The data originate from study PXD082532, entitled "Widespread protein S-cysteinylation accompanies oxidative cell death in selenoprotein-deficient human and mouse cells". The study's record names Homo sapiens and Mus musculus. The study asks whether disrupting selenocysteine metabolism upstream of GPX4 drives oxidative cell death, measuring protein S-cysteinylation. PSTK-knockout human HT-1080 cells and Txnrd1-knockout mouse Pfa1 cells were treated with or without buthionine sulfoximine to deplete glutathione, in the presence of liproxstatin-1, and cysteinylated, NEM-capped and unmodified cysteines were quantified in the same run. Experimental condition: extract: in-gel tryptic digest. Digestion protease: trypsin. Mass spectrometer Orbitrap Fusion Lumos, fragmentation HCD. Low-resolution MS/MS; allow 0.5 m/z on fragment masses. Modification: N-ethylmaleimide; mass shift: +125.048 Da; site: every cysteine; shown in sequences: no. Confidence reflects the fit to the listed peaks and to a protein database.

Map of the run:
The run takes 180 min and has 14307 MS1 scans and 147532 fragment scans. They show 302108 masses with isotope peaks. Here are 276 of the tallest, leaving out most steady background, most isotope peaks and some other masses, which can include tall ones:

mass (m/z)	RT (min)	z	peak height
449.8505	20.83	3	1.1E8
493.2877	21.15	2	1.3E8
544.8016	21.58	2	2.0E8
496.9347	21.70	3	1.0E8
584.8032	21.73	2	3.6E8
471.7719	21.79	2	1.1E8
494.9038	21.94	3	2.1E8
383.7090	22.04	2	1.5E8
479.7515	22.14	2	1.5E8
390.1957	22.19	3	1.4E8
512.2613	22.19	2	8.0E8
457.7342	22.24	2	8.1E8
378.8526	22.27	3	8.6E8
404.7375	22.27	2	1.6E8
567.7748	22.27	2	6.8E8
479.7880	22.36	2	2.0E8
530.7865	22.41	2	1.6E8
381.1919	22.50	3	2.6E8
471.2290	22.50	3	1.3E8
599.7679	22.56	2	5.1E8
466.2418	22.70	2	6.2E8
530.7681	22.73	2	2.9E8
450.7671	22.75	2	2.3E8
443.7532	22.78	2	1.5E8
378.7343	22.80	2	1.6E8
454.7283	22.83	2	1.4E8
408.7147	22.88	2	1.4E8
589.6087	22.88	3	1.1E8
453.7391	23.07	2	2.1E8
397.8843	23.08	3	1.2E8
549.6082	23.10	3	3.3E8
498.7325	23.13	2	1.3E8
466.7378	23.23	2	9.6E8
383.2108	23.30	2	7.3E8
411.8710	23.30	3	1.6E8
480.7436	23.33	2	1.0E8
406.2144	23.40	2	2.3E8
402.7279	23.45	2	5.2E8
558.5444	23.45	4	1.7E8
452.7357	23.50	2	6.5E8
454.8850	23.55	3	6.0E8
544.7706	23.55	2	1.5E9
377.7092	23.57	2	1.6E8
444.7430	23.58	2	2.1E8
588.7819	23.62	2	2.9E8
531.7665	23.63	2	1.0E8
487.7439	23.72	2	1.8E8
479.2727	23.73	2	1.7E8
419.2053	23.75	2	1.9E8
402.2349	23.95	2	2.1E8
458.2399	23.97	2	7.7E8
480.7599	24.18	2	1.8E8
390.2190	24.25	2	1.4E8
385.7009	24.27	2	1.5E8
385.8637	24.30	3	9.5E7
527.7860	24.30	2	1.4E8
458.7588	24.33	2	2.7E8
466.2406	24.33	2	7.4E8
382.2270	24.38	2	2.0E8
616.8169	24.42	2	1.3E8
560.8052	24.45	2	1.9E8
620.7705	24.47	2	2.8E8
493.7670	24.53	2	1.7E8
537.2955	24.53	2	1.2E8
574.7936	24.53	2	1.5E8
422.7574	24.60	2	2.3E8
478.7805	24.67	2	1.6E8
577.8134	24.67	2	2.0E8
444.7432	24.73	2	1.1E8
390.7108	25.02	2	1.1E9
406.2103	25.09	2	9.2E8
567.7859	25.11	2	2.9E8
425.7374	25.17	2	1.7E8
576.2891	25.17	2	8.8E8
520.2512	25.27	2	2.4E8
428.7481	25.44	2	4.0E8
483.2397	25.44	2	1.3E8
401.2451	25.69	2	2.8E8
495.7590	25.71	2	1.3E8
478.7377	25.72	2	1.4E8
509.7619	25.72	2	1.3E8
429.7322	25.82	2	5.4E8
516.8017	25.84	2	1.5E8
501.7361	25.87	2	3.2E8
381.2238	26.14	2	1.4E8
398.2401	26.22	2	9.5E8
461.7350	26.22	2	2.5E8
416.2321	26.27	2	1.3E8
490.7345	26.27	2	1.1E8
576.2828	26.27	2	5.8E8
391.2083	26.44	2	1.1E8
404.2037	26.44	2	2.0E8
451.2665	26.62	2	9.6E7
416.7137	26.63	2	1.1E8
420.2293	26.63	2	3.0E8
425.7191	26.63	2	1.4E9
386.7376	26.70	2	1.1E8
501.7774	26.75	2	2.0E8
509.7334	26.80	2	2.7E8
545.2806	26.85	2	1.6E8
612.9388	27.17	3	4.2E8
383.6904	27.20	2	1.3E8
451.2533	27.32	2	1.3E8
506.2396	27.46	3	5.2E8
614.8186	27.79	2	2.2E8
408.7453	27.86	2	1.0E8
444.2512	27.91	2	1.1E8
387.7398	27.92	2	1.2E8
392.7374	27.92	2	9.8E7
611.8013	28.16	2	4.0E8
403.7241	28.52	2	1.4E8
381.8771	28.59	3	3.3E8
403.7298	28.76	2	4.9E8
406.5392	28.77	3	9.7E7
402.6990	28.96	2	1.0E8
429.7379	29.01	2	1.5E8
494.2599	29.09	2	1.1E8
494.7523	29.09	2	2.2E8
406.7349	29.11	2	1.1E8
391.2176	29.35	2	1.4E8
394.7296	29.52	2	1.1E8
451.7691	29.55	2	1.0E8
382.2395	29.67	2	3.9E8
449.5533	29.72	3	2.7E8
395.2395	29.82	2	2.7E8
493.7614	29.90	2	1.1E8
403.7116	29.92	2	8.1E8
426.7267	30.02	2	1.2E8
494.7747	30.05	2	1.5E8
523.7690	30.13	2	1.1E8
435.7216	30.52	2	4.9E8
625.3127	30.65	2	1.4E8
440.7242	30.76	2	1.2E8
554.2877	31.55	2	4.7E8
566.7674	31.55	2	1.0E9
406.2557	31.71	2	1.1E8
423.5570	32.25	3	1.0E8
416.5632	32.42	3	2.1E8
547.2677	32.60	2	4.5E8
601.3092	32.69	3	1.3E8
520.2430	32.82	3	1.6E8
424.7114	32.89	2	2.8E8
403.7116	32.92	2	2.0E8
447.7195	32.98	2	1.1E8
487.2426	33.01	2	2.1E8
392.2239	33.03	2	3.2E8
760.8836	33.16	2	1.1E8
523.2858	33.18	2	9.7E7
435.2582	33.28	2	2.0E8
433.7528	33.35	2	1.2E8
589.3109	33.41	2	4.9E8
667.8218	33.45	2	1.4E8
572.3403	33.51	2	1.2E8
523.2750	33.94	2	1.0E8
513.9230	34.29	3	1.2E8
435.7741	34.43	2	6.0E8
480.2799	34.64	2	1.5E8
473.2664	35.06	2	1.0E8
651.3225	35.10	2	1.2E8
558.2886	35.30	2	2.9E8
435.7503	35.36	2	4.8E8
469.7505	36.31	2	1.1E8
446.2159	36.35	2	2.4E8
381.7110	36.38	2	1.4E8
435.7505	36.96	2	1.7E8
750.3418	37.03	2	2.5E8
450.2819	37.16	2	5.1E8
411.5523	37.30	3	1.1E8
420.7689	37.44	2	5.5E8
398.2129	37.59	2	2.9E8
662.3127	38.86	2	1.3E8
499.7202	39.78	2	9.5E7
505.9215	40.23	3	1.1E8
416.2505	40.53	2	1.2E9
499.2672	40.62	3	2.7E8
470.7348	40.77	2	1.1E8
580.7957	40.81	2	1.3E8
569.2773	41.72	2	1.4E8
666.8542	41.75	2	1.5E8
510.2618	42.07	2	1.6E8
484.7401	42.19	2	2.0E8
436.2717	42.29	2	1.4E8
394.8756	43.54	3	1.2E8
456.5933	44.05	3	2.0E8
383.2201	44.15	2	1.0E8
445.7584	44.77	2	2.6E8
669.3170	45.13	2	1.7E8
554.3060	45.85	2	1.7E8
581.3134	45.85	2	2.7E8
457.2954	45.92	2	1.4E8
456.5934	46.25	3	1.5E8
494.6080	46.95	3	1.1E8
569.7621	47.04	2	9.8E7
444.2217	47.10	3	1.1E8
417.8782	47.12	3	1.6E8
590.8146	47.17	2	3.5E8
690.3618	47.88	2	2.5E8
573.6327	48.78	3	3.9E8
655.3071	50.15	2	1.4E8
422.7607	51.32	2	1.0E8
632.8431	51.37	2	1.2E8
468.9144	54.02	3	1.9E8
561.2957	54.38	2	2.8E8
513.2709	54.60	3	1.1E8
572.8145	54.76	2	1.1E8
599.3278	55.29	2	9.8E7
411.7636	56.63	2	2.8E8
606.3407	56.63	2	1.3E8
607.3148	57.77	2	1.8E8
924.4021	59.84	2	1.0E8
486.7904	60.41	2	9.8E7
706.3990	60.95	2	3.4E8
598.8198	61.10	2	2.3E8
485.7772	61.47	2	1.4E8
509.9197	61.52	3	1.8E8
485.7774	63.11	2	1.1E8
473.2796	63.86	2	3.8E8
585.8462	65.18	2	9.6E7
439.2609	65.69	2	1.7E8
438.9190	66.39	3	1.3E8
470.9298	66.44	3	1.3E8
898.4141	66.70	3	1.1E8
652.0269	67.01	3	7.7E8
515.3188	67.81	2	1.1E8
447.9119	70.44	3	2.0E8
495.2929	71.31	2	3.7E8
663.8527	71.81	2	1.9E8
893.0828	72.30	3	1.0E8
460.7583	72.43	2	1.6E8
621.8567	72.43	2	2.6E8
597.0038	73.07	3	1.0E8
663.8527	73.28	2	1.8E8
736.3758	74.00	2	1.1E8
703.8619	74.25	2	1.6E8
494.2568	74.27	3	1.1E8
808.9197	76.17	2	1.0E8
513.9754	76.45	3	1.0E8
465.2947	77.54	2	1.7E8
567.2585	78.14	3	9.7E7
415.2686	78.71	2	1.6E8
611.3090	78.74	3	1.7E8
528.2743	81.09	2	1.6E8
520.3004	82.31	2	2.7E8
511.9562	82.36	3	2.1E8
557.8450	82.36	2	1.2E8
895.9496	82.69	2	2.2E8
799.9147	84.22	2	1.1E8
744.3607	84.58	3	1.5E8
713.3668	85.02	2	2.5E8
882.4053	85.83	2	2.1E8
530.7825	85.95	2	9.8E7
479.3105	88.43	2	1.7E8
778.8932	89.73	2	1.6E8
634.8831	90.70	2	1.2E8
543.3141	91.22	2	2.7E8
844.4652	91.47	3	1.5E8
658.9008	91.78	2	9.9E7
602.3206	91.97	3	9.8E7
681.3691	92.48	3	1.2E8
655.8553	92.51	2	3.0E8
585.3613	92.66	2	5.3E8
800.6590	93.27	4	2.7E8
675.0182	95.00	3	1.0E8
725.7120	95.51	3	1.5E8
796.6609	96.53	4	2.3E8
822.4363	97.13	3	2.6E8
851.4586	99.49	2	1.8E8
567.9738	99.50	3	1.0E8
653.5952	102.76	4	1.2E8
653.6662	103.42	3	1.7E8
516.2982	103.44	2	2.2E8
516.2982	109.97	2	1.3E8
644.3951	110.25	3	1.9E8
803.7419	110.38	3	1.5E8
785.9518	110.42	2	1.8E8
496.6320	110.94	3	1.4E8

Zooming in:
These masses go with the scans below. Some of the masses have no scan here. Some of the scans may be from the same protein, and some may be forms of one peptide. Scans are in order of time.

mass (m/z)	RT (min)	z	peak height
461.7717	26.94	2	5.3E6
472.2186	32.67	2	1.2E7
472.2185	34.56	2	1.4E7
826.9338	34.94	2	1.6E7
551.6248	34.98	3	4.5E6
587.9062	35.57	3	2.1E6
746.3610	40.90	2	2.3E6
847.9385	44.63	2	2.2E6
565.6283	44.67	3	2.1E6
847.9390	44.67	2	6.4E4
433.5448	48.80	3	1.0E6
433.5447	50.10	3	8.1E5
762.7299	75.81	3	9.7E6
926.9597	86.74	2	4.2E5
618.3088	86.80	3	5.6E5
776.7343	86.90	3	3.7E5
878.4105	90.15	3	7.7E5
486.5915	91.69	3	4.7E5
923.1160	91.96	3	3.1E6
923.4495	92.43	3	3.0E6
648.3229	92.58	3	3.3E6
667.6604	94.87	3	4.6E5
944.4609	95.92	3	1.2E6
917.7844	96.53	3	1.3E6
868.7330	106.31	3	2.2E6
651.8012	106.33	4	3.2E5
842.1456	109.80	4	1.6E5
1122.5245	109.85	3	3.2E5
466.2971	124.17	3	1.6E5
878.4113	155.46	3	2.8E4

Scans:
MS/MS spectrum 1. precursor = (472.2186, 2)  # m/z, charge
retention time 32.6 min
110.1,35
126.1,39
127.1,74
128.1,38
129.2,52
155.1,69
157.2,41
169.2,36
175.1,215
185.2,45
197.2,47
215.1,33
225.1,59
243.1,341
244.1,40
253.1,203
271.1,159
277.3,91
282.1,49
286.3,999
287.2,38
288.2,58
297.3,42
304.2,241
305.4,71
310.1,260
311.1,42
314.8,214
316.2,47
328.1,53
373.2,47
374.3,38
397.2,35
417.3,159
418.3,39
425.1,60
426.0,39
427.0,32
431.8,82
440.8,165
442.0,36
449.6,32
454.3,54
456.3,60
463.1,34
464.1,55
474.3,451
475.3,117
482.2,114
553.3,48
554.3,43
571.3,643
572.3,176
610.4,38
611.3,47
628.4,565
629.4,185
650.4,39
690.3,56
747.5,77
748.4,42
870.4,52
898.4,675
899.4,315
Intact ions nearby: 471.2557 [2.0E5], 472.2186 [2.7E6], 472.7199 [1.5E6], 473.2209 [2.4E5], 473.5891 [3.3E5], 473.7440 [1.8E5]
Possible sequences: {"CSGPGLER": "confident, 99%"}
Peak identities:
286.3,y5++
571.3,y5+
628.4,y6+
474.3,y4+
304.2,y2+
175.1,y1+
314.8,y6++
629.4,y6+ isotope
572.3,y5+ isotope
417.3,y3+
475.3,y4+ isotope
277.3,y5-H2O++
456.3,y4-H2O+
288.2,a2+
553.3,y5-H2O+
611.3,y6-NH3+
316.2,b2+
373.2,b3+
157.2,y1-H2O+
418.3,y3+ isotope
610.4,y6-H2O+

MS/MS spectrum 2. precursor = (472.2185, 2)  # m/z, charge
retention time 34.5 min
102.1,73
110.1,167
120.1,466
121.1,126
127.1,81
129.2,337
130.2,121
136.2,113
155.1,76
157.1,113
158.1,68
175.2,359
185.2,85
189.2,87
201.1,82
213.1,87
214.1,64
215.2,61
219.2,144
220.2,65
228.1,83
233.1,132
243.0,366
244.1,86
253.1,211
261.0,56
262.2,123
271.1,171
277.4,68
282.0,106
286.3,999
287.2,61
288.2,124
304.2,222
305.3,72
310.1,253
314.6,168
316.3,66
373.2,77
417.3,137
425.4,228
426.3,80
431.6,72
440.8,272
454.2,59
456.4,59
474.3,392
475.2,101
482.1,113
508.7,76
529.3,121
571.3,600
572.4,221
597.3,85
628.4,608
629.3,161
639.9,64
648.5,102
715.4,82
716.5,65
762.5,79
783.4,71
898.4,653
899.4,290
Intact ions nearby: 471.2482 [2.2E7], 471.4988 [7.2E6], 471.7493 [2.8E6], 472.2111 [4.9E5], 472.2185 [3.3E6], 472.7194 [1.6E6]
Same precursor as scan 1, but 2 min later. Recurring here: that scan's y1+, y2+, y3+, y4+, y5+, y5++, y6+ and y6++.
Possible sequences: {"CSGPGLER": "confident, 99%"}
Peak identities:
286.3,y5++
628.4,y6+
571.3,y5+
474.3,y4+
175.2,y1+
304.2,y2+
572.4,y5+ isotope
314.6,y6++
629.3,y6+ isotope
417.3,y3+
288.2,a2+
157.1,y1-H2O+
475.2,y4+ isotope
201.1,a1+
715.4,y7+
373.2,b3+
316.3,b2+
456.4,y4-H2O+

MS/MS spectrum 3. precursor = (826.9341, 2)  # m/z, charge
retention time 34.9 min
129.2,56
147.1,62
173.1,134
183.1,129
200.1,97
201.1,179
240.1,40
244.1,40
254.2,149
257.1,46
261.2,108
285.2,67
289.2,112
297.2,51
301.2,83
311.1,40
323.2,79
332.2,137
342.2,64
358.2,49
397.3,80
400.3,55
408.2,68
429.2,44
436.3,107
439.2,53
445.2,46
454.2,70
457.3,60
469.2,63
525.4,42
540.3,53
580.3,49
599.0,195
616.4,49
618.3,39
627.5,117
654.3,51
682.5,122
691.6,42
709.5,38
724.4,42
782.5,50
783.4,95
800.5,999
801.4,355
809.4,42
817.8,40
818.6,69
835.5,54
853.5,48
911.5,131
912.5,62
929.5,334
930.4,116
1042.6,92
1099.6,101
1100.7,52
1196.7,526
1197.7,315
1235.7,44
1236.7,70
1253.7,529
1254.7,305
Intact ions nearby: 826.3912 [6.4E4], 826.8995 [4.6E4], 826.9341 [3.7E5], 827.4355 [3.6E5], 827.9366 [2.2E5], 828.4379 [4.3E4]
Possible sequences: {"VTAQGPGLEPSGNIANK": "confident, 99%"}
Peak identities:
800.5,y8+
1253.7,y13+
1196.7,y12+
801.4,y8+ isotope
929.5,y9+
1197.7,y12+ isotope
1254.7,y13+ isotope
599.0,y12++
201.1,b2+
254.2,b3-H2O+
332.2,y3+
173.1,a2+
911.5,y9-H2O+
183.1,b2-H2O+
682.5,y14-H2O++
627.5,y13++
930.4,y9+ isotope
261.2,y2+
1099.6,y11+
783.4,y8-NH3+
1042.6,y10+
1236.7,y13-NH3+
147.1,y1+
457.3,b5+
129.2,y1-H2O+
400.3,b4+
835.5,b9-H2O+
439.2,b5-H2O+
1100.7,y11+ isotope
782.5,y8-H2O+
616.4,y6+
853.5,b9+
445.2,y4+
1235.7,y13-H2O+
429.2,a5+
724.4,b8+
691.6,y14++

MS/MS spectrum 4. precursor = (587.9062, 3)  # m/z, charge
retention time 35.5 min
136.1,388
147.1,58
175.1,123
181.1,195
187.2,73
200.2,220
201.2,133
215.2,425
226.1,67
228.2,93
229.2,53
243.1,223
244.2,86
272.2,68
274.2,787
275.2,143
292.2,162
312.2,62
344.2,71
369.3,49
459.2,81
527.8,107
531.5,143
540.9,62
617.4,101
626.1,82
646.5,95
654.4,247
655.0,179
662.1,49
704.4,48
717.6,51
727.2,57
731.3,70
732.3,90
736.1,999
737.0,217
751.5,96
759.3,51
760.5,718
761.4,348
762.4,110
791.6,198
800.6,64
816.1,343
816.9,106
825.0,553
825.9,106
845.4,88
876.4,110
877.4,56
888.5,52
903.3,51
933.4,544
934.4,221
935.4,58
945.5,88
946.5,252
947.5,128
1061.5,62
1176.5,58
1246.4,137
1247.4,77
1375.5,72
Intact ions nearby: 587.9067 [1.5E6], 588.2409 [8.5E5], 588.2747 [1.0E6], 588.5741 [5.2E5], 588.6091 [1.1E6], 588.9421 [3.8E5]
Possible sequences: {"IECDDKGDGSCDVR": "confident, 99%"}
Peak identities:
736.1,b12-H2O++ or b12-NH3++
274.2,y2+
760.5,y12++
825.0,y13++
933.4,y8+
215.2,a2+
761.4,y6+
816.1,y13-H2O++
243.1,b2+
934.4,y8+ isotope
531.5,y9++
175.1,y1+
762.4,y6+ isotope
876.4,y7+
617.4,y4+
751.5,y12-H2O++
646.5,y11++
226.1,b2-NH3+
1061.5,y9+
1176.5,y10+
877.4,y7+ isotope
704.4,y5+

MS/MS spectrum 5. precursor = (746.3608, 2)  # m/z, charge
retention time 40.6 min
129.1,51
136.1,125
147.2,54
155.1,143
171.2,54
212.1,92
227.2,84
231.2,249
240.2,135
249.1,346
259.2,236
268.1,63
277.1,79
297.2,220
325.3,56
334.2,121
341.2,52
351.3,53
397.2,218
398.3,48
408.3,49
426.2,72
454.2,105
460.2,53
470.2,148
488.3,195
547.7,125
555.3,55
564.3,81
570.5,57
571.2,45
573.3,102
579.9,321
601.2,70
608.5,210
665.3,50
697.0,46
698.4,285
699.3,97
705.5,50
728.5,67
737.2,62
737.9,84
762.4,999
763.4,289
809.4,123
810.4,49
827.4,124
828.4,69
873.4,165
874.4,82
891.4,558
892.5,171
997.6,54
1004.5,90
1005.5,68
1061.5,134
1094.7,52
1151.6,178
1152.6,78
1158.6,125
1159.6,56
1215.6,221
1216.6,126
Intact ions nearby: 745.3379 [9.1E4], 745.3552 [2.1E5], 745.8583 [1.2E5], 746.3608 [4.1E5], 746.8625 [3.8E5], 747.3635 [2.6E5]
Possible sequences: {"[+42.0106]-AYGPGIEPTGNM[+15.9949]VK": "likely, 80%"}
Peak identities:
762.4,y7+
891.4,y8+
249.1,a2+
579.9,y11++
763.4,y7+ isotope
259.2,b2-H2O+
1215.6,y12+
608.5,y12++
488.3,b5+
892.5,y8+ isotope
873.4,y8-H2O+
470.2,b5-H2O+
1061.5,y10+
1216.6,y12+ isotope
136.1,Y immonium
1158.6,y11+
827.4,b8+
809.4,b8-H2O+
334.2,b3+
573.3,a6+
1004.5,y9+
564.3,y5+
277.1,b2+
601.2,b6+
828.4,b8+ isotope
1005.5,y9+ isotope
1159.6,y11+ isotope
147.2,y1+
460.2,a5+
129.1,y1-H2O+
665.3,y6+
810.4,b8-H2O+ isotope

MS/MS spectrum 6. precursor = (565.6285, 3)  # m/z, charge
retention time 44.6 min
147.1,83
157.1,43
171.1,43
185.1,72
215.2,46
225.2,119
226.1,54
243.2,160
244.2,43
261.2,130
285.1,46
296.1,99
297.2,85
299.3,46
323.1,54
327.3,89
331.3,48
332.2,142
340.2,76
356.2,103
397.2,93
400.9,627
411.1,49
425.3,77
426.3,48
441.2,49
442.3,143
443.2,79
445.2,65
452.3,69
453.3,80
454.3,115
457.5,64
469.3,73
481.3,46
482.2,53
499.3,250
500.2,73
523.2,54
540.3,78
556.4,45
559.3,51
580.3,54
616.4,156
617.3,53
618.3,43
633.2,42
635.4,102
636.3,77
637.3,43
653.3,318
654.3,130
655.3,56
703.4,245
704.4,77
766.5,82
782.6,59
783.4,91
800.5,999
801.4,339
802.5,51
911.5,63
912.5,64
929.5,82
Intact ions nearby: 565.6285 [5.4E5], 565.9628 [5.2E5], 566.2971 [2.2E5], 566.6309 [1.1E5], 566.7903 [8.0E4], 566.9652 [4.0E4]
Against scan 3, the neutral mass is about 42.01 Da heavier. Recurring here: that scan's y1+, y2+, y3+, y4+, y6+, y8+ and y9+. Moved by the same mass: scan 3's b2+ to 243.2, b4+ to 442.3, b5+ to 499.3, b8+ to 766.5.
Possible sequences: {"[+42.0106]-VTAQGPGLEPSGNIANK": "probable, 85%"}
Peak identities:
800.5,y8+
400.9,y8++
801.4,y8+ isotope
653.3,b7+
499.3,b5+
703.4,y7+
243.2,b2+
616.4,y6+
442.3,b4+
332.2,y3+
261.2,y2+
654.3,b7+ isotope
225.2,b2-H2O+
635.4,b7-H2O+
296.1,b3-H2O+
783.4,y8-NH3+
327.3,b7++
147.1,y1+
929.5,y9+
766.5,b8+
540.3,b11++
425.3,b4-NH3+
704.4,y7+ isotope
500.2,b5+ isotope
445.2,y4+
912.5,y9-NH3+
911.5,y9-H2O+
617.3,y6+ isotope
482.2,b5-NH3+
559.3,y5+
215.2,a2+
481.3,b5-H2O+

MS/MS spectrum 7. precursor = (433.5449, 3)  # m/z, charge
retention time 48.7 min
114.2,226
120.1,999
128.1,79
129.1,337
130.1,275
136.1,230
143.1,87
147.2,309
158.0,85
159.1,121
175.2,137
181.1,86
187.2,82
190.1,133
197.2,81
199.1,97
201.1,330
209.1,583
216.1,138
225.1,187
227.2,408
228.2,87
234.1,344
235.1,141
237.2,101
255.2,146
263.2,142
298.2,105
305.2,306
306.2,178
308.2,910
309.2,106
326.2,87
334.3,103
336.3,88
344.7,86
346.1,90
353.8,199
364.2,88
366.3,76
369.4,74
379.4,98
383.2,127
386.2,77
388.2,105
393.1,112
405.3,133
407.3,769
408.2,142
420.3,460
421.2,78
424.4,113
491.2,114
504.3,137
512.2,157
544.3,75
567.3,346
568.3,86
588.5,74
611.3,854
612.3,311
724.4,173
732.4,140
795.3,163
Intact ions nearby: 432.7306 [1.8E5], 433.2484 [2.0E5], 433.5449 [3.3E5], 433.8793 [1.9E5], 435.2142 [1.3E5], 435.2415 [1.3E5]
Possible sequences: {"AHVVPCFDASK": "confident, 99%"}
Peak identities:
120.1,F immonium
308.2,b3+
407.3,b4+
209.1,b2+
420.3,y4+
567.3,y5+
234.1,y2+
129.1,y1-H2O+
147.2,y1+
305.2,y3+
795.3,y6+
408.2,b4+ isotope
732.4,b6+
216.1,y2-H2O+
504.3,b5+
181.1,a2+
568.3,y5+ isotope
421.2,y4+ isotope

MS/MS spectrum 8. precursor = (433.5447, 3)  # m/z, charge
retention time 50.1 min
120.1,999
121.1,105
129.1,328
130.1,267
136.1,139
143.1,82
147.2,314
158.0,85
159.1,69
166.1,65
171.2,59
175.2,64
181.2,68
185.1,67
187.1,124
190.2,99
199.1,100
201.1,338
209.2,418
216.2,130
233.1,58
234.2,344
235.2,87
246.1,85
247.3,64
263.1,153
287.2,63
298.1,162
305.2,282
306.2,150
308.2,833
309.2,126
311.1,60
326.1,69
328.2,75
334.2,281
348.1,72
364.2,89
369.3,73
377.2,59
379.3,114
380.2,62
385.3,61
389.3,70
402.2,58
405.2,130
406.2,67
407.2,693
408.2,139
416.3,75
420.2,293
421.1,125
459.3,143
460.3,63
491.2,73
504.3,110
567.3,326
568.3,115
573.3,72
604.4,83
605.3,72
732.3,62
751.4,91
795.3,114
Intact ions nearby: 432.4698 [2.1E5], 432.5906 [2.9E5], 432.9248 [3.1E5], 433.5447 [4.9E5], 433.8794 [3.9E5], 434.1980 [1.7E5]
The same precursor as scan 7. The peaks in common include scan 7's b5+, b6+, y1+, y2+, y3+, y4+, y5+ and y6+.
Possible sequences: {"AHVVPCFDASK": "confident, 99%"}
Peak identities:
120.1,F immonium
308.2,b3+
407.2,b4+
209.2,b2+
234.2,y2+
129.1,y1-H2O+
567.3,y5+
147.2,y1+
420.2,y4+
305.2,y3+
408.2,b4+ isotope
216.2,y2-H2O+
568.3,y5+ isotope
379.3,a4+
795.3,y6+
504.3,b5+
181.2,a2+
287.2,y3-H2O+
732.3,b6+
402.2,y4-H2O+

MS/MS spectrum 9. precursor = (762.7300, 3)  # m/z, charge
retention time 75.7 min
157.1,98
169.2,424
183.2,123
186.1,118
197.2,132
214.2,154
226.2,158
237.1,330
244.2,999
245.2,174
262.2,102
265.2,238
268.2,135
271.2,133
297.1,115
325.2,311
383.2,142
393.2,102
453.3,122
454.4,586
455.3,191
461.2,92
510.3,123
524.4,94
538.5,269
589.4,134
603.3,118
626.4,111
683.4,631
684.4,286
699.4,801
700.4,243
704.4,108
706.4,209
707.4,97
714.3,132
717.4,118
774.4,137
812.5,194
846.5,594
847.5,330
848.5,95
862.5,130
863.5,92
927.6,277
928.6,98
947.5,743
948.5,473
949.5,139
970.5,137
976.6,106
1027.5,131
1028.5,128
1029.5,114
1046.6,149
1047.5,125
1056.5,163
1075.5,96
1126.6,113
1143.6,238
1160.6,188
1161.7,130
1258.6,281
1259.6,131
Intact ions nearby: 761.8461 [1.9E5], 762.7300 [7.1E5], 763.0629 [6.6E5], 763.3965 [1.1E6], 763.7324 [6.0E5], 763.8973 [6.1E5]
Possible sequences: {"YTPVQQGPVGVNVTYGGDPIPK": "confident, 99%"}
Peak identities:
244.2,y2+
699.4,b6-H2O+ or y14-H2O++
947.5,y9+
683.4,y7+
846.5,y8+
454.4,y4+
948.5,y9+ isotope
237.1,a2+
847.5,y8+ isotope
684.4,y7+ isotope
265.2,b2+
1143.6,y11-NH3+
455.3,y4+ isotope
1160.6,y11+
226.2,y2-H2O+
1046.6,y10+
774.4,b7+
970.5,b9+
589.4,b5+
1027.5,b10+
1161.7,y11+ isotope
1047.5,y10+ isotope
717.4,b6+
1126.6,b11+
626.4,y6+
461.2,b4+

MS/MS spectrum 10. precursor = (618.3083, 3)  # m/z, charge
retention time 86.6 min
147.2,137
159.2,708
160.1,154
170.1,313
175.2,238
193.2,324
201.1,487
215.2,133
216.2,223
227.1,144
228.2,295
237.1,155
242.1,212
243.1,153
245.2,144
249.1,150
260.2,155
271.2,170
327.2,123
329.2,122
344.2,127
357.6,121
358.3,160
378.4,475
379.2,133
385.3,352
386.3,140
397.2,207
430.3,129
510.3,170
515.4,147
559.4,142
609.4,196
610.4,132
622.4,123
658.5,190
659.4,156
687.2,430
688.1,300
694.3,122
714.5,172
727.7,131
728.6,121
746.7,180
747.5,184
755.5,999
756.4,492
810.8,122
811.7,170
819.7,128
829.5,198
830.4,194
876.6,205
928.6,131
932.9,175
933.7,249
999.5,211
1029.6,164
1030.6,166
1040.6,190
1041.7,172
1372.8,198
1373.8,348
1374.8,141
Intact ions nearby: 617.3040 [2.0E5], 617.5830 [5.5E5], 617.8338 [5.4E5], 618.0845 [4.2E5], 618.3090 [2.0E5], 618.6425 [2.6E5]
Possible sequences: {"VQVQDNEGCPVEALVK": "confident, 98%"}
Peak identities:
755.5,y7+
756.4,y7+ isotope
378.4,y7++
228.2,b2+
658.5,y6+
1040.6,y9+
559.4,y5+
147.2,y1+
430.3,y4+
327.2,b3+

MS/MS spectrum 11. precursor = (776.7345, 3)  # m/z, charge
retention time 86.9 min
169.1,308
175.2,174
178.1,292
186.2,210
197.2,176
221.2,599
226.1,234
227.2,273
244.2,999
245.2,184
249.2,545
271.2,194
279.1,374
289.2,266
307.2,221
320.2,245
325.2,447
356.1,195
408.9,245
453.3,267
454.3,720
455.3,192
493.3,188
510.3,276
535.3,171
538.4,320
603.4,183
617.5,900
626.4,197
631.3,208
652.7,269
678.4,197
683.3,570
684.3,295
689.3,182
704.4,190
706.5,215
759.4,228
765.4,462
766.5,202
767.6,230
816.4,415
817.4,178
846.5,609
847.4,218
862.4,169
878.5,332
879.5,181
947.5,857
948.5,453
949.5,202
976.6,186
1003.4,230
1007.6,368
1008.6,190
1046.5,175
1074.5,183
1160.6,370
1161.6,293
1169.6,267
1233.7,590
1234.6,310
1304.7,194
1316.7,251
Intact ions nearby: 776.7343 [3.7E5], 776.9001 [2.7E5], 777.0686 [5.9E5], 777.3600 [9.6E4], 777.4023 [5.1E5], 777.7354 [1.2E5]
Relative to scan 9, the neutral mass is about 42.01 Da heavier. Shared peaks include scan 9's y2+, y4+, y6+, y7+, y8+, y9+, y10+ and y11+. Shifted by that mass: that scan's b2+ to 307.2, b5+ to 631.3, b6+ to 759.4, b7+ to 816.4.
Possible sequences: {"[+42.0106]-YTPVQQGPVGVNVTYGGDPIPK": "likely, 80%"}
Peak identities:
244.2,y2+
947.5,y9+
454.3,y4+
846.5,y8+
683.3,y7+
948.5,y9+ isotope
816.4,b7+
279.1,a2+
1160.6,y11+
684.3,y7+ isotope
1161.6,y11+ isotope
178.1,a1+
227.2,y2-NH3+
289.2,b2-H2O+
1316.7,y13+
226.1,y2-H2O+
759.4,b6+
307.2,b2+
847.4,y8+ isotope
631.3,b5+
626.4,y6+
455.3,y4+ isotope
817.4,b7+ isotope
1046.5,y10+
535.3,b10++

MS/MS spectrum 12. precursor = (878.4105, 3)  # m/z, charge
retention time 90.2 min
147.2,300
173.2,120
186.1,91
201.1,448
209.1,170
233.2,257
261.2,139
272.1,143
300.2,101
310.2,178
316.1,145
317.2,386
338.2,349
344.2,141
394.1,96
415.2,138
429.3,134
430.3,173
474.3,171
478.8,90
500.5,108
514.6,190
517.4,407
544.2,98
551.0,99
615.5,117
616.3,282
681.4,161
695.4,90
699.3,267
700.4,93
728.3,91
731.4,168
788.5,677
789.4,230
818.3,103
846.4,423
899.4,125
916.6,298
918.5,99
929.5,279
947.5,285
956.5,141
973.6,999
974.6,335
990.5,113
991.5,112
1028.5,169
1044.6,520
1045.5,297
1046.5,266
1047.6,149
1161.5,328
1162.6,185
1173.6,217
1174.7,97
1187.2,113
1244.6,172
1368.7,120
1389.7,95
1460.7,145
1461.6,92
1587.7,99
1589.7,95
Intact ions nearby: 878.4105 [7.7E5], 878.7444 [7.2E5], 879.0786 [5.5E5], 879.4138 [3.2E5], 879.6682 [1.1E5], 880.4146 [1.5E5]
Possible sequences: {"AHEPTYFTVDCAEAGQGDVSIGIK": "confident, 99%"}
Peak identities:
973.6,y10+
788.5,y8+
1044.6,y11+
846.4,b7+
517.4,y5+
317.2,y3+
338.2,b3+
974.6,y10+ isotope
1161.5,b10+
147.2,y1+
916.6,y9+
1045.5,y11+ isotope
947.5,b8+
616.3,y6+
929.5,b8-H2O+
699.3,b6+
789.4,y8+ isotope
1173.6,y12+
1162.6,b10+ isotope
310.2,a3+
430.3,y4+
474.3,b8++
209.1,b2+
1028.5,b9-H2O+
731.4,y7+
681.4,b6-H2O+
1460.7,b12+
956.5,y10-NH3+
899.4,y9-NH3+
300.2,y3-NH3+
1587.7,y15+
1174.7,y12+ isotope
1589.7,b13+
1389.7,b11+
700.4,b6+ isotope
1461.6,b12+ isotope
695.4,b11++

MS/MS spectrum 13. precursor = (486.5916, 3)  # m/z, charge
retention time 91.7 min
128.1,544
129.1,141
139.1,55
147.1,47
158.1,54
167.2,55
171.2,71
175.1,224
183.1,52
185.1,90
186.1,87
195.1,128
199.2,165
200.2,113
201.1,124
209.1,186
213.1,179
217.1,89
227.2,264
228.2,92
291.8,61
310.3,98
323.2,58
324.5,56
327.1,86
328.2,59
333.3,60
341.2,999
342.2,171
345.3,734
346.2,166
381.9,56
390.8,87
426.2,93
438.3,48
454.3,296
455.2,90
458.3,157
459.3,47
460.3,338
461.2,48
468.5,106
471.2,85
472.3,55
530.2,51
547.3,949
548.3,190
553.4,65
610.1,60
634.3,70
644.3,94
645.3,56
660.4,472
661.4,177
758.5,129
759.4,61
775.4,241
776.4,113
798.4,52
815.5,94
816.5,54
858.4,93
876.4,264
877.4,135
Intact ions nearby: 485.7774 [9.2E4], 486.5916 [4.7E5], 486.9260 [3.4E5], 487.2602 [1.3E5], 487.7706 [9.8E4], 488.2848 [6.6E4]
Possible sequences: {"[+42.0106]-IANLQTDLSDGLR": "likely, 80%"}
Peak identities:
341.2,b3+
547.3,y5+
345.3,y3+
128.1,a1+
660.4,y6+
460.3,y4+
454.3,b4+
876.4,y8+
227.2,b2+
775.4,y7+
175.1,y1+
548.3,y5+ isotope
209.1,b2-H2O+
661.4,y6+ isotope
199.2,a2+
877.4,y8+ isotope
776.4,y7+ isotope
858.4,y8-H2O+
426.2,a4+
455.2,b4+ isotope
390.8,b7-H2O++
333.3,b6-H2O++
323.2,b3-H2O+
158.1,y1-NH3+
798.4,b7+
530.2,y5-NH3+
461.2,y4+ isotope

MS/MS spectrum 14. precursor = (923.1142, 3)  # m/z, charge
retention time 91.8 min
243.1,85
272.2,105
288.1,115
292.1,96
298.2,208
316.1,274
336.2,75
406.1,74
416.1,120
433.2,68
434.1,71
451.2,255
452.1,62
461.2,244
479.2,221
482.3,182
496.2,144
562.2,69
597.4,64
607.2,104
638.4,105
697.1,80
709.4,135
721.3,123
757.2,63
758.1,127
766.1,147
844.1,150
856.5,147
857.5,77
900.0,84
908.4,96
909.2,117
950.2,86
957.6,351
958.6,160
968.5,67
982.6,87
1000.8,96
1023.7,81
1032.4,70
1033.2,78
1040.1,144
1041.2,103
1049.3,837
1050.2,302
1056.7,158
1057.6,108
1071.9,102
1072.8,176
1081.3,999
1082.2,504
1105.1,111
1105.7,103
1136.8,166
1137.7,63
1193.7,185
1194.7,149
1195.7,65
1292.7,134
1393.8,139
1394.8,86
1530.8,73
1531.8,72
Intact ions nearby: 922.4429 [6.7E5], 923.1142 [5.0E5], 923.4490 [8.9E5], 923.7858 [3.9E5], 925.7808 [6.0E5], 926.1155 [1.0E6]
Possible sequences: {"CSYQPTM[+15.9949]EGVHTVHVTFAGVPIPR": "confident, 99%"}
Peak identities:
1081.3,b8+ or y20++
957.6,y9+
316.1,b2+
451.2,a3+
461.2,b3-H2O+
479.2,b3+
298.2,b2-H2O+
1193.7,y11+
482.3,y4+
958.6,y9+ isotope
1056.7,y10+
844.1,y16++
1194.7,y11+ isotope
766.1,y14++
856.5,y8+
1393.8,y13+
709.4,y7+
1292.7,y12+
721.3,y20+++
288.1,a2+
1057.6,y10+ isotope
272.2,y2+
638.4,y6+
607.2,b4+
908.4,y17++
1394.8,y13+ isotope
1023.7,y19-H2O++
857.5,y8+ isotope
1530.8,y14+
1531.8,y14+ isotope
1032.4,y19++
597.4,y11++

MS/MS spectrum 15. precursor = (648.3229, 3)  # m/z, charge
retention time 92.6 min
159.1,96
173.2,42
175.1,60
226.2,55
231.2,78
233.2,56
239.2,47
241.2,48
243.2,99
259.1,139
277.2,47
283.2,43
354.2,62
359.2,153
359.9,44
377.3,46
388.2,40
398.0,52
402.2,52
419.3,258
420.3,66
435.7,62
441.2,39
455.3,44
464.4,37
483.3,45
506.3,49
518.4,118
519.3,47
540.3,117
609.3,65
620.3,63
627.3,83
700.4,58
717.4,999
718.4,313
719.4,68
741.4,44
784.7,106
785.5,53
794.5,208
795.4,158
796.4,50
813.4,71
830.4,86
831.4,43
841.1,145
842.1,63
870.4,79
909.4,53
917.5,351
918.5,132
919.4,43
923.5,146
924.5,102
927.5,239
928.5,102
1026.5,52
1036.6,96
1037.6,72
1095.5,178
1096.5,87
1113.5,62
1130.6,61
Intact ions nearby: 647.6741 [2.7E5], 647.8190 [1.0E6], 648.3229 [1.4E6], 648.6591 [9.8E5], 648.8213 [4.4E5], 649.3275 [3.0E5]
Possible sequences: {"HTAMVSWGGVSIPNSPFR": "confident, 99%"}
Peak identities:
717.4,y6+
917.5,y8+
718.4,y6+ isotope
419.3,y3+
927.5,b9+
1095.5,b11-H2O+
359.2,y6++
918.5,y8+ isotope
540.3,b5+
928.5,b9+ isotope
159.1,W immonium
1096.5,b11-H2O+ isotope
830.4,y7+
627.3,b6+
870.4,b8+
813.4,b7+
420.3,y3+ isotope
609.3,b6-H2O+
620.3,y5+
435.7,b8++
1113.5,b11+
1130.6,y11+
175.1,y1+
700.4,y6-NH3+
909.4,b9-H2O+
402.2,y3-NH3+
1026.5,b10+
506.3,y4+
239.2,b2+
831.4,y7+ isotope
441.2,b4+
464.4,b9++

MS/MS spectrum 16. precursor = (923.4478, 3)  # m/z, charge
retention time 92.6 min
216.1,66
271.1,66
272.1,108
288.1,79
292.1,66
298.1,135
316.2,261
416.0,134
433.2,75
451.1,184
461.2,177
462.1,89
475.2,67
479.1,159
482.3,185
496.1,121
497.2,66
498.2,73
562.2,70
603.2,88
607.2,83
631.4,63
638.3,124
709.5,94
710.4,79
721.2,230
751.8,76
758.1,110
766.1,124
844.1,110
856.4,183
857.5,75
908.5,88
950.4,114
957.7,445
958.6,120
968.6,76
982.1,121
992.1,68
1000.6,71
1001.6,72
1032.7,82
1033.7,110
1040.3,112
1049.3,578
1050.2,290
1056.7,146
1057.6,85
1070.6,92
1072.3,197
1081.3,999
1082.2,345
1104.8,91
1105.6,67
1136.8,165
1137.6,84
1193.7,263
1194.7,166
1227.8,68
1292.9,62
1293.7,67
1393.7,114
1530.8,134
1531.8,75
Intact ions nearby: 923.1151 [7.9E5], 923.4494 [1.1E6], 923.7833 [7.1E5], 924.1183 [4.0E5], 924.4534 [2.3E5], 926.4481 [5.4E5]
Possible sequences: {"CSYQPTM[+15.9949]EGVHTVHVTFAGVPIPR isolated at M+1": "probable, 95%"}
Peak identities:
1081.3,b8+ or y20++
957.7,y9+
1193.7,y11+
316.2,b2+
721.2,y20+++
482.3,y4+
451.1,a3+
856.4,y8+ or b14++
461.2,b3-H2O+
1194.7,y11+ isotope
479.1,b3+
1056.7,y10+
298.1,b2-H2O+
1530.8,y14+
766.1,y14++
638.3,y6+
982.1,y18++
958.6,y9+ isotope
1393.7,y13+
844.1,y16++
272.1,y2+
709.5,y7+
908.5,y17++
1057.6,y10+ isotope
607.2,b4+
1032.7,y19++
288.1,a2+
1531.8,y14+ isotope
1292.9,y12+

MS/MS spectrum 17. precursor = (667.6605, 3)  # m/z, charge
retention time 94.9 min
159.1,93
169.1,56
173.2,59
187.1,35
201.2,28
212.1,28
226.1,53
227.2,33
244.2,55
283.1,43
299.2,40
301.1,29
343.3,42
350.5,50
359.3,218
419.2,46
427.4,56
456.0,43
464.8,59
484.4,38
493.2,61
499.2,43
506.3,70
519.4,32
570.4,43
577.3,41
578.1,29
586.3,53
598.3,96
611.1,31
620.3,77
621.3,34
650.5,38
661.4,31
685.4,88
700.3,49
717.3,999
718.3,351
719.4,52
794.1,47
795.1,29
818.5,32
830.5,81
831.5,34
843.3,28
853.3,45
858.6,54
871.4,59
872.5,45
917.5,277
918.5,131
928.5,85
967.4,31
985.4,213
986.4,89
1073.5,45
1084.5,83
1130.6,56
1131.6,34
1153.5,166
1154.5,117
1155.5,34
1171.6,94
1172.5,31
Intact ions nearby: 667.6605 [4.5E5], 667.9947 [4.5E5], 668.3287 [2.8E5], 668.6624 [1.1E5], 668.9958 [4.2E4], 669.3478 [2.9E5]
Compared with scan 15, this peptide measures about 58.01 Da heavier. The peaks in common include that scan's y4+, y5+, y6+, y6++, y7+, y8+ and y11+. Moved by the same mass: that scan's b4+ to 499.2, b5+ to 598.3, b6+ to 685.4, b7+ to 871.4, b8+ to 928.5.
Possible sequences: {"[+42.0106]-HTAM[+15.9949]VSWGGVSIPNSPFR": "possible, 55%"}
Peak identities:
717.3,y6+
718.3,y6+ isotope
917.5,y8+
359.3,y6++
985.4,b9+
1153.5,b11-H2O+
918.5,y8+ isotope
1154.5,b11-H2O+ isotope
598.3,b5+
1171.6,b11+
159.1,W immonium
986.4,b9+ isotope
685.4,b6+
928.5,b8+
1084.5,b10+
830.5,y7+
620.3,y5+
506.3,y4+
493.2,b9++
464.8,b8++
871.4,b7+
1130.6,y11+
586.3,b11++
1073.5,y10+
499.2,b4+
343.3,b6++
1131.6,y11+ isotope
621.3,y5+ isotope
1172.5,b11+ isotope
967.4,b9-H2O+

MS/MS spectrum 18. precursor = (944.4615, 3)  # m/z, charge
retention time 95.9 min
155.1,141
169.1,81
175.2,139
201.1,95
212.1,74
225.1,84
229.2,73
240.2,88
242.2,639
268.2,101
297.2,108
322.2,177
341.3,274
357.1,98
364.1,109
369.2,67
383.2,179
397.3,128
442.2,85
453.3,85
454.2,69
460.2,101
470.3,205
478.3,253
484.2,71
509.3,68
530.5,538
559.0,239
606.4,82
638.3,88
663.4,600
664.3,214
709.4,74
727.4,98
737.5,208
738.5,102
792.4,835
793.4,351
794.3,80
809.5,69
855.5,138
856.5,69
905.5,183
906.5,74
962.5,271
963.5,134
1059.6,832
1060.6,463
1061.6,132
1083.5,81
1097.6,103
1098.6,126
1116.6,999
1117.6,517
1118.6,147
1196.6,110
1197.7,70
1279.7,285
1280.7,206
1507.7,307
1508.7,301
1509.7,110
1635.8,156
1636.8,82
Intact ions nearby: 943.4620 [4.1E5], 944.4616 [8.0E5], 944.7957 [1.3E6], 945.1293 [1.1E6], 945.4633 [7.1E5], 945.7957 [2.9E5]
Possible sequences: {"LQVEPAVDTSGVQCYGPGIEGQGVFR": "confident, 99%"}
Peak identities:
1116.6,y11+
792.4,y7+
1059.6,y10+
242.2,b2+
663.4,y6+
530.5,y10++
1117.6,y11+ isotope
1060.6,y10+ isotope
793.4,y7+ isotope
1507.7,y13+
1508.7,y13+ isotope
1279.7,y12+
341.3,b3+
962.5,y9+
478.3,y4+
559.0,y11++
664.3,y6+ isotope
737.5,b7+
1280.7,y12+ isotope
470.3,b4+
905.5,y8+
322.2,y2+
1635.8,y14+
175.2,y1+
963.5,y9+ isotope
1098.6,y11-H2O+
1196.6,b12+
1097.6,b11+
738.5,b7+ isotope
638.3,b6+
453.3,b4-NH3+ or y8++
225.1,b2-NH3+
1636.8,y14+ isotope
606.4,y5+
906.5,y8+ isotope
709.4,a7+
1197.7,b12+ isotope
809.5,y14-H2O++
369.2,b7++

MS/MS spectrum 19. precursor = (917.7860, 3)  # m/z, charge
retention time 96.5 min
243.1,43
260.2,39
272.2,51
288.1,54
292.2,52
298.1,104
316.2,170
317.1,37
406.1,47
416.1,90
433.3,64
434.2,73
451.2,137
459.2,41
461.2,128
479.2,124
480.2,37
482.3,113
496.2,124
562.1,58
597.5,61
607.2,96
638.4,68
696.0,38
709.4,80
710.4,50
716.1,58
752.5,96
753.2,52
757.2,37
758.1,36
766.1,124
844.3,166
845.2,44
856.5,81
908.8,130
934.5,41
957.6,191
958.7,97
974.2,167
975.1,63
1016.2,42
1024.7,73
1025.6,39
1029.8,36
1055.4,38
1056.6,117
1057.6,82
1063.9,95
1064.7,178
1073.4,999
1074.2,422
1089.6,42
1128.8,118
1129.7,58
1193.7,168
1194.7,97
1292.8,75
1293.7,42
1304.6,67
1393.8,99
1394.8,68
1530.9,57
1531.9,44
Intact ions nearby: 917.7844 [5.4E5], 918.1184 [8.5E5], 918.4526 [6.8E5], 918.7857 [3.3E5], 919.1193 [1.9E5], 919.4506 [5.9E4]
Relative to scan 14, this peptide measures about 15.98 Da lighter. Shared peaks include scan 14's y11+, y11++, y12+, y13+, y14+, y14++, y16++ and y17++. Shifted by that mass, divided by the ion's charge: that scan's y19++ to 1024.7.
Possible sequences: {"CSYQPTMEGVHTVHVTFAGVPIPR": "confident, 99%"}
Peak identities:
1073.4,y20++
957.6,y9+
316.2,b2+
1193.7,y11+
974.2,y18++
844.3,y16++
451.2,a3+
908.8,y17++
461.2,b3-H2O+
766.1,y14++
479.2,b3+
1056.6,y10+
482.3,y4+
298.1,b2-H2O+
1393.8,y13+
958.7,y9+ isotope
1194.7,y11+ isotope
607.2,b4+
856.5,y8+
709.4,y7+
1292.8,y12+
1024.7,y19++
1394.8,y13+ isotope
638.4,y6+
597.5,y11++
1530.9,y14+
288.1,a2+
272.2,y2+
1531.9,y14+ isotope
1293.7,y12+ isotope
480.2,b3+ isotope

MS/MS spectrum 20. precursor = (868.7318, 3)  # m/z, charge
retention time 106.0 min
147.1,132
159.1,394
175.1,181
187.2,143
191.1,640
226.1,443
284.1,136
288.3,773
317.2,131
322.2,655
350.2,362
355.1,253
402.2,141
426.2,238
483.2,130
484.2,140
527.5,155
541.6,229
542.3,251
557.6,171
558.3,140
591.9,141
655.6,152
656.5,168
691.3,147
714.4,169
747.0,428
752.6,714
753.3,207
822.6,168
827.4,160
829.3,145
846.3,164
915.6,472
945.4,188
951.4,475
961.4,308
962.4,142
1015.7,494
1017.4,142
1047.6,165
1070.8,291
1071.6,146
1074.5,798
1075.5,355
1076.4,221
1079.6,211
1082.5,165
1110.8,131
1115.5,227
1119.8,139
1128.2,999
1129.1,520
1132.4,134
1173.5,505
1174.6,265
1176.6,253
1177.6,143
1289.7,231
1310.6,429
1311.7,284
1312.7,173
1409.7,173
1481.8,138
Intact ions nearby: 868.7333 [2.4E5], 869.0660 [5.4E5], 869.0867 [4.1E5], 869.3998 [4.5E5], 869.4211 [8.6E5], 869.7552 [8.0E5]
Possible sequences: {"YWPQEAGEYAVHVLCNSEDIR": "confident, 99%"}
Peak identities:
1128.2,y19++
1074.5,y8+
288.3,y2+
752.6,y19+++
322.2,a2+
1173.5,y9+
1015.7,y17++
951.4,y16++
915.6,y15++
1310.6,y10+
159.1,W immonium
350.2,b2+
1075.5,y8+ isotope
961.4,y7+ or b8+
1311.7,y10+ isotope
1174.6,y9+ isotope
1079.6,y18++
175.1,y1+
1409.7,y11+
822.6,y13++ or b14++
591.9,y14+++
558.3,b4-NH3+

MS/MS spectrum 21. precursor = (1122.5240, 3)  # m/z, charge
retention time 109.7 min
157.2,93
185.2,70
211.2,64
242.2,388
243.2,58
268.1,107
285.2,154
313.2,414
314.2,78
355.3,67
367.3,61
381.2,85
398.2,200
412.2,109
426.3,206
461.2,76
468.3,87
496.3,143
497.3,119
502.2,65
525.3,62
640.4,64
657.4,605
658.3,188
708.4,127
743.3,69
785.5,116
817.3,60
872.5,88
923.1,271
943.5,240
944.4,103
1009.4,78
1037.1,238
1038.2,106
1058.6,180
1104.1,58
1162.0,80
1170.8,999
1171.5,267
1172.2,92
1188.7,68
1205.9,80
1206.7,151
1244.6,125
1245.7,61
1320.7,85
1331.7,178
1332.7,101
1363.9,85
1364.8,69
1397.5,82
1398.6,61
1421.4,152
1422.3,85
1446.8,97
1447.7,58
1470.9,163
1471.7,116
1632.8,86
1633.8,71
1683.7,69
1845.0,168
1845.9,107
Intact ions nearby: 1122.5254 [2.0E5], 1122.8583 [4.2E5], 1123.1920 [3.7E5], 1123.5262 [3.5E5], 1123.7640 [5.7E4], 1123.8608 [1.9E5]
Possible sequences: {"ALGALVDSCAPGLCPDWDSWDASKPVTNAR": "confident, 99%"}
Peak identities:
1170.8,y20++
657.4,y6+
313.2,b4+
242.2,b3+
923.1,y16++
943.5,y9+
1037.1,y17++
426.3,b5+
398.2,a5+
658.3,y6+ isotope
1058.6,y10+
1331.7,y12+
1845.0,y16+
1470.9,y25++
285.2,a4+
1421.4,y24++
1244.6,y11+
785.5,y7+
1845.9,y16+ isotope
944.4,y9+ isotope
1332.7,y12+ isotope
1446.8,y13+
157.2,a2+ or y1-H2O+
872.5,y8+
1632.8,y14+
1363.9,y23++
1205.9,y21++
461.2,y4+
1633.8,y14+ isotope
185.2,b2+
525.3,b6+
1245.7,y11+ isotope
1447.7,y13+ isotope

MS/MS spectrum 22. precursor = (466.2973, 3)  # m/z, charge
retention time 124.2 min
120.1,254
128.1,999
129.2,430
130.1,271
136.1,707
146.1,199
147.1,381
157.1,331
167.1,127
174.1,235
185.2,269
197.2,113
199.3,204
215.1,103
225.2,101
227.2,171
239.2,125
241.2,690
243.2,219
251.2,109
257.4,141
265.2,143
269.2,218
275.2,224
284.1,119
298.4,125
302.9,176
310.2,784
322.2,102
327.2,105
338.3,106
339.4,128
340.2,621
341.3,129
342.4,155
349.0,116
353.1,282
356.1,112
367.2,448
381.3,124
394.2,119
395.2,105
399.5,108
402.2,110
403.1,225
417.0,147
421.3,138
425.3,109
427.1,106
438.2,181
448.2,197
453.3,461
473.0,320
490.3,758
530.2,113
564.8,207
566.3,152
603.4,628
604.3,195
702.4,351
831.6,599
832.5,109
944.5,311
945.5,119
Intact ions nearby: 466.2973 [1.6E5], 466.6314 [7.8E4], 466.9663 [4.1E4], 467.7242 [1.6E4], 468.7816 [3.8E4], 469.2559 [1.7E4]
Possible sequences: {"[+42.0106]-LIALLEVLSQKK": "probable, 85%"}
Peak identities:
128.1,a1+
490.3,y4+
241.2,a2+
603.4,y5+
340.2,b3+
831.6,y7+
453.3,b4+
147.1,y1+
702.4,y6+
473.0,y8++
944.5,y8+
403.1,y3+
275.2,y2+
269.2,b2+
564.8,y10++
604.3,y5+ isotope
566.3,b5+
945.5,y8+ isotope
251.2,b2-H2O+
832.5,y7+ isotope
425.3,a4+
322.2,b3-H2O+

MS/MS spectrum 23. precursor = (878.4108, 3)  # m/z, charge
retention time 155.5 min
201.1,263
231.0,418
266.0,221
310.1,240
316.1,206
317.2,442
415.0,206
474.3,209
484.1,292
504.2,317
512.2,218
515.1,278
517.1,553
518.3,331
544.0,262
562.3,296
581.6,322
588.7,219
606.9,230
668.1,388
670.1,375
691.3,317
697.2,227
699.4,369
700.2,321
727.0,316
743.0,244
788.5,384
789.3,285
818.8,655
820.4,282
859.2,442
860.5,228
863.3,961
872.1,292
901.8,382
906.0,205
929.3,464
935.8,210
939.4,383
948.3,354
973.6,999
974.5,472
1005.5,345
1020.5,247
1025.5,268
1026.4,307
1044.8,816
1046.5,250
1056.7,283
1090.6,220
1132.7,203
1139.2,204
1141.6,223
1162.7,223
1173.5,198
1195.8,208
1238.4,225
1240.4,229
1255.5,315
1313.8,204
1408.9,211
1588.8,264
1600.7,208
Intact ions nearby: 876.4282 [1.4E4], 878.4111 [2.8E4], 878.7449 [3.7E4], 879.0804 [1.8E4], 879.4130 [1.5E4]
Same precursor as scan 12, but 65 min later. The peaks in common include that scan's b6+, b8++, y3+, y8+ and y10+.
Possible sequences: {"AHEPTYFTVDCAEAGQGDVSIGIK": "probable, 90%"}
Peak identities:
973.6,y10+
974.5,y10+ isotope
317.2,y3+
788.5,y8+
699.4,b6+
581.6,b10++
1046.5,b9+
310.1,a3+
474.3,b8++

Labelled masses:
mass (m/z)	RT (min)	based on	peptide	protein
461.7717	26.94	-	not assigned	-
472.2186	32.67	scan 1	CSGPGLER	FLNA
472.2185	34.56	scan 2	CSGPGLER	FLNA
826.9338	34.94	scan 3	VTAQGPGLEPSGNIANK	FLNA
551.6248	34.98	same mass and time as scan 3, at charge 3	VTAQGPGLEPSGNIANK	FLNA
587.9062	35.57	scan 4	IECDDKGDGSCDVR	FLNA (or a close relative)
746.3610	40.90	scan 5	[+42.0106]-AYGPGIEPTGNM[+15.9949]VK (uncertain)	FLNA, if the peptide is right
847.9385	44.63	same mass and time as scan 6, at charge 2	[+42.0106]-VTAQGPGLEPSGNIANK	FLNA
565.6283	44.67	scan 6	[+42.0106]-VTAQGPGLEPSGNIANK	FLNA
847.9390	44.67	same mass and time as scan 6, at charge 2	[+42.0106]-VTAQGPGLEPSGNIANK	FLNA
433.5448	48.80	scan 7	AHVVPCFDASK	FLNA
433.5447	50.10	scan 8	AHVVPCFDASK	FLNA
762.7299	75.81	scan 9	YTPVQQGPVGVNVTYGGDPIPK	FLNA
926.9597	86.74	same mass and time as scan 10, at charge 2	VQVQDNEGCPVEALVK	FLNA
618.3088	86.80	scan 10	VQVQDNEGCPVEALVK	FLNA
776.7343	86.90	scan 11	[+42.0106]-YTPVQQGPVGVNVTYGGDPIPK (uncertain)	FLNA, if the peptide is right
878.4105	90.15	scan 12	AHEPTYFTVDCAEAGQGDVSIGIK	FLNA
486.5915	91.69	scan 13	[+42.0106]-IANLQTDLSDGLR (uncertain)	FLNA, if the peptide is right
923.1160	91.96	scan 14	CSYQPTM[+15.9949]EGVHTVHVTFAGVPIPR	FLNA
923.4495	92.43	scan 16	CSYQPTM[+15.9949]EGVHTVHVTFAGVPIPR isolated at M+1	FLNA
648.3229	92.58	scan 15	HTAMVSWGGVSIPNSPFR	FLNA
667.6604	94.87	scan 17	[+42.0106]-HTAM[+15.9949]VSWGGVSIPNSPFR (uncertain)	FLNA, if the peptide is right
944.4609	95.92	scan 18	LQVEPAVDTSGVQCYGPGIEGQGVFR	FLNA
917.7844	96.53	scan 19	CSYQPTMEGVHTVHVTFAGVPIPR	FLNA
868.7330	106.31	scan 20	YWPQEAGEYAVHVLCNSEDIR	FLNA
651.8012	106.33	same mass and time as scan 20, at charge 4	YWPQEAGEYAVHVLCNSEDIR	FLNA
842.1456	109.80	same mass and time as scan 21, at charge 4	ALGALVDSCAPGLCPDWDSWDASKPVTNAR	FLNA
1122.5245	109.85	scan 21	ALGALVDSCAPGLCPDWDSWDASKPVTNAR	FLNA
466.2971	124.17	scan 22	[+42.0106]-LIALLEVLSQKK	FLNA
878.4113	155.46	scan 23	AHEPTYFTVDCAEAGQGDVSIGIK	FLNA

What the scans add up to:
- Scans 1, 2, 3, 4, 6, 7, 8, 9, 10, 12, 14, 15, 16, 18, 19, 20, 21, 22 and 23: 13 peptides of Filamin-A (FLNA, P21333, Homo sapiens). These scans cover residues 77-88, 197-226, 384-400, 444-467, 621-655, 709-724, 743-760, 786-809, 937-958, 1152-1162, 1165-1172 and 1247-1272 of its 2647 residues. 1 of the peptides could also come from a close relative. Scans 5, 11, 13 and 17 may belong here too.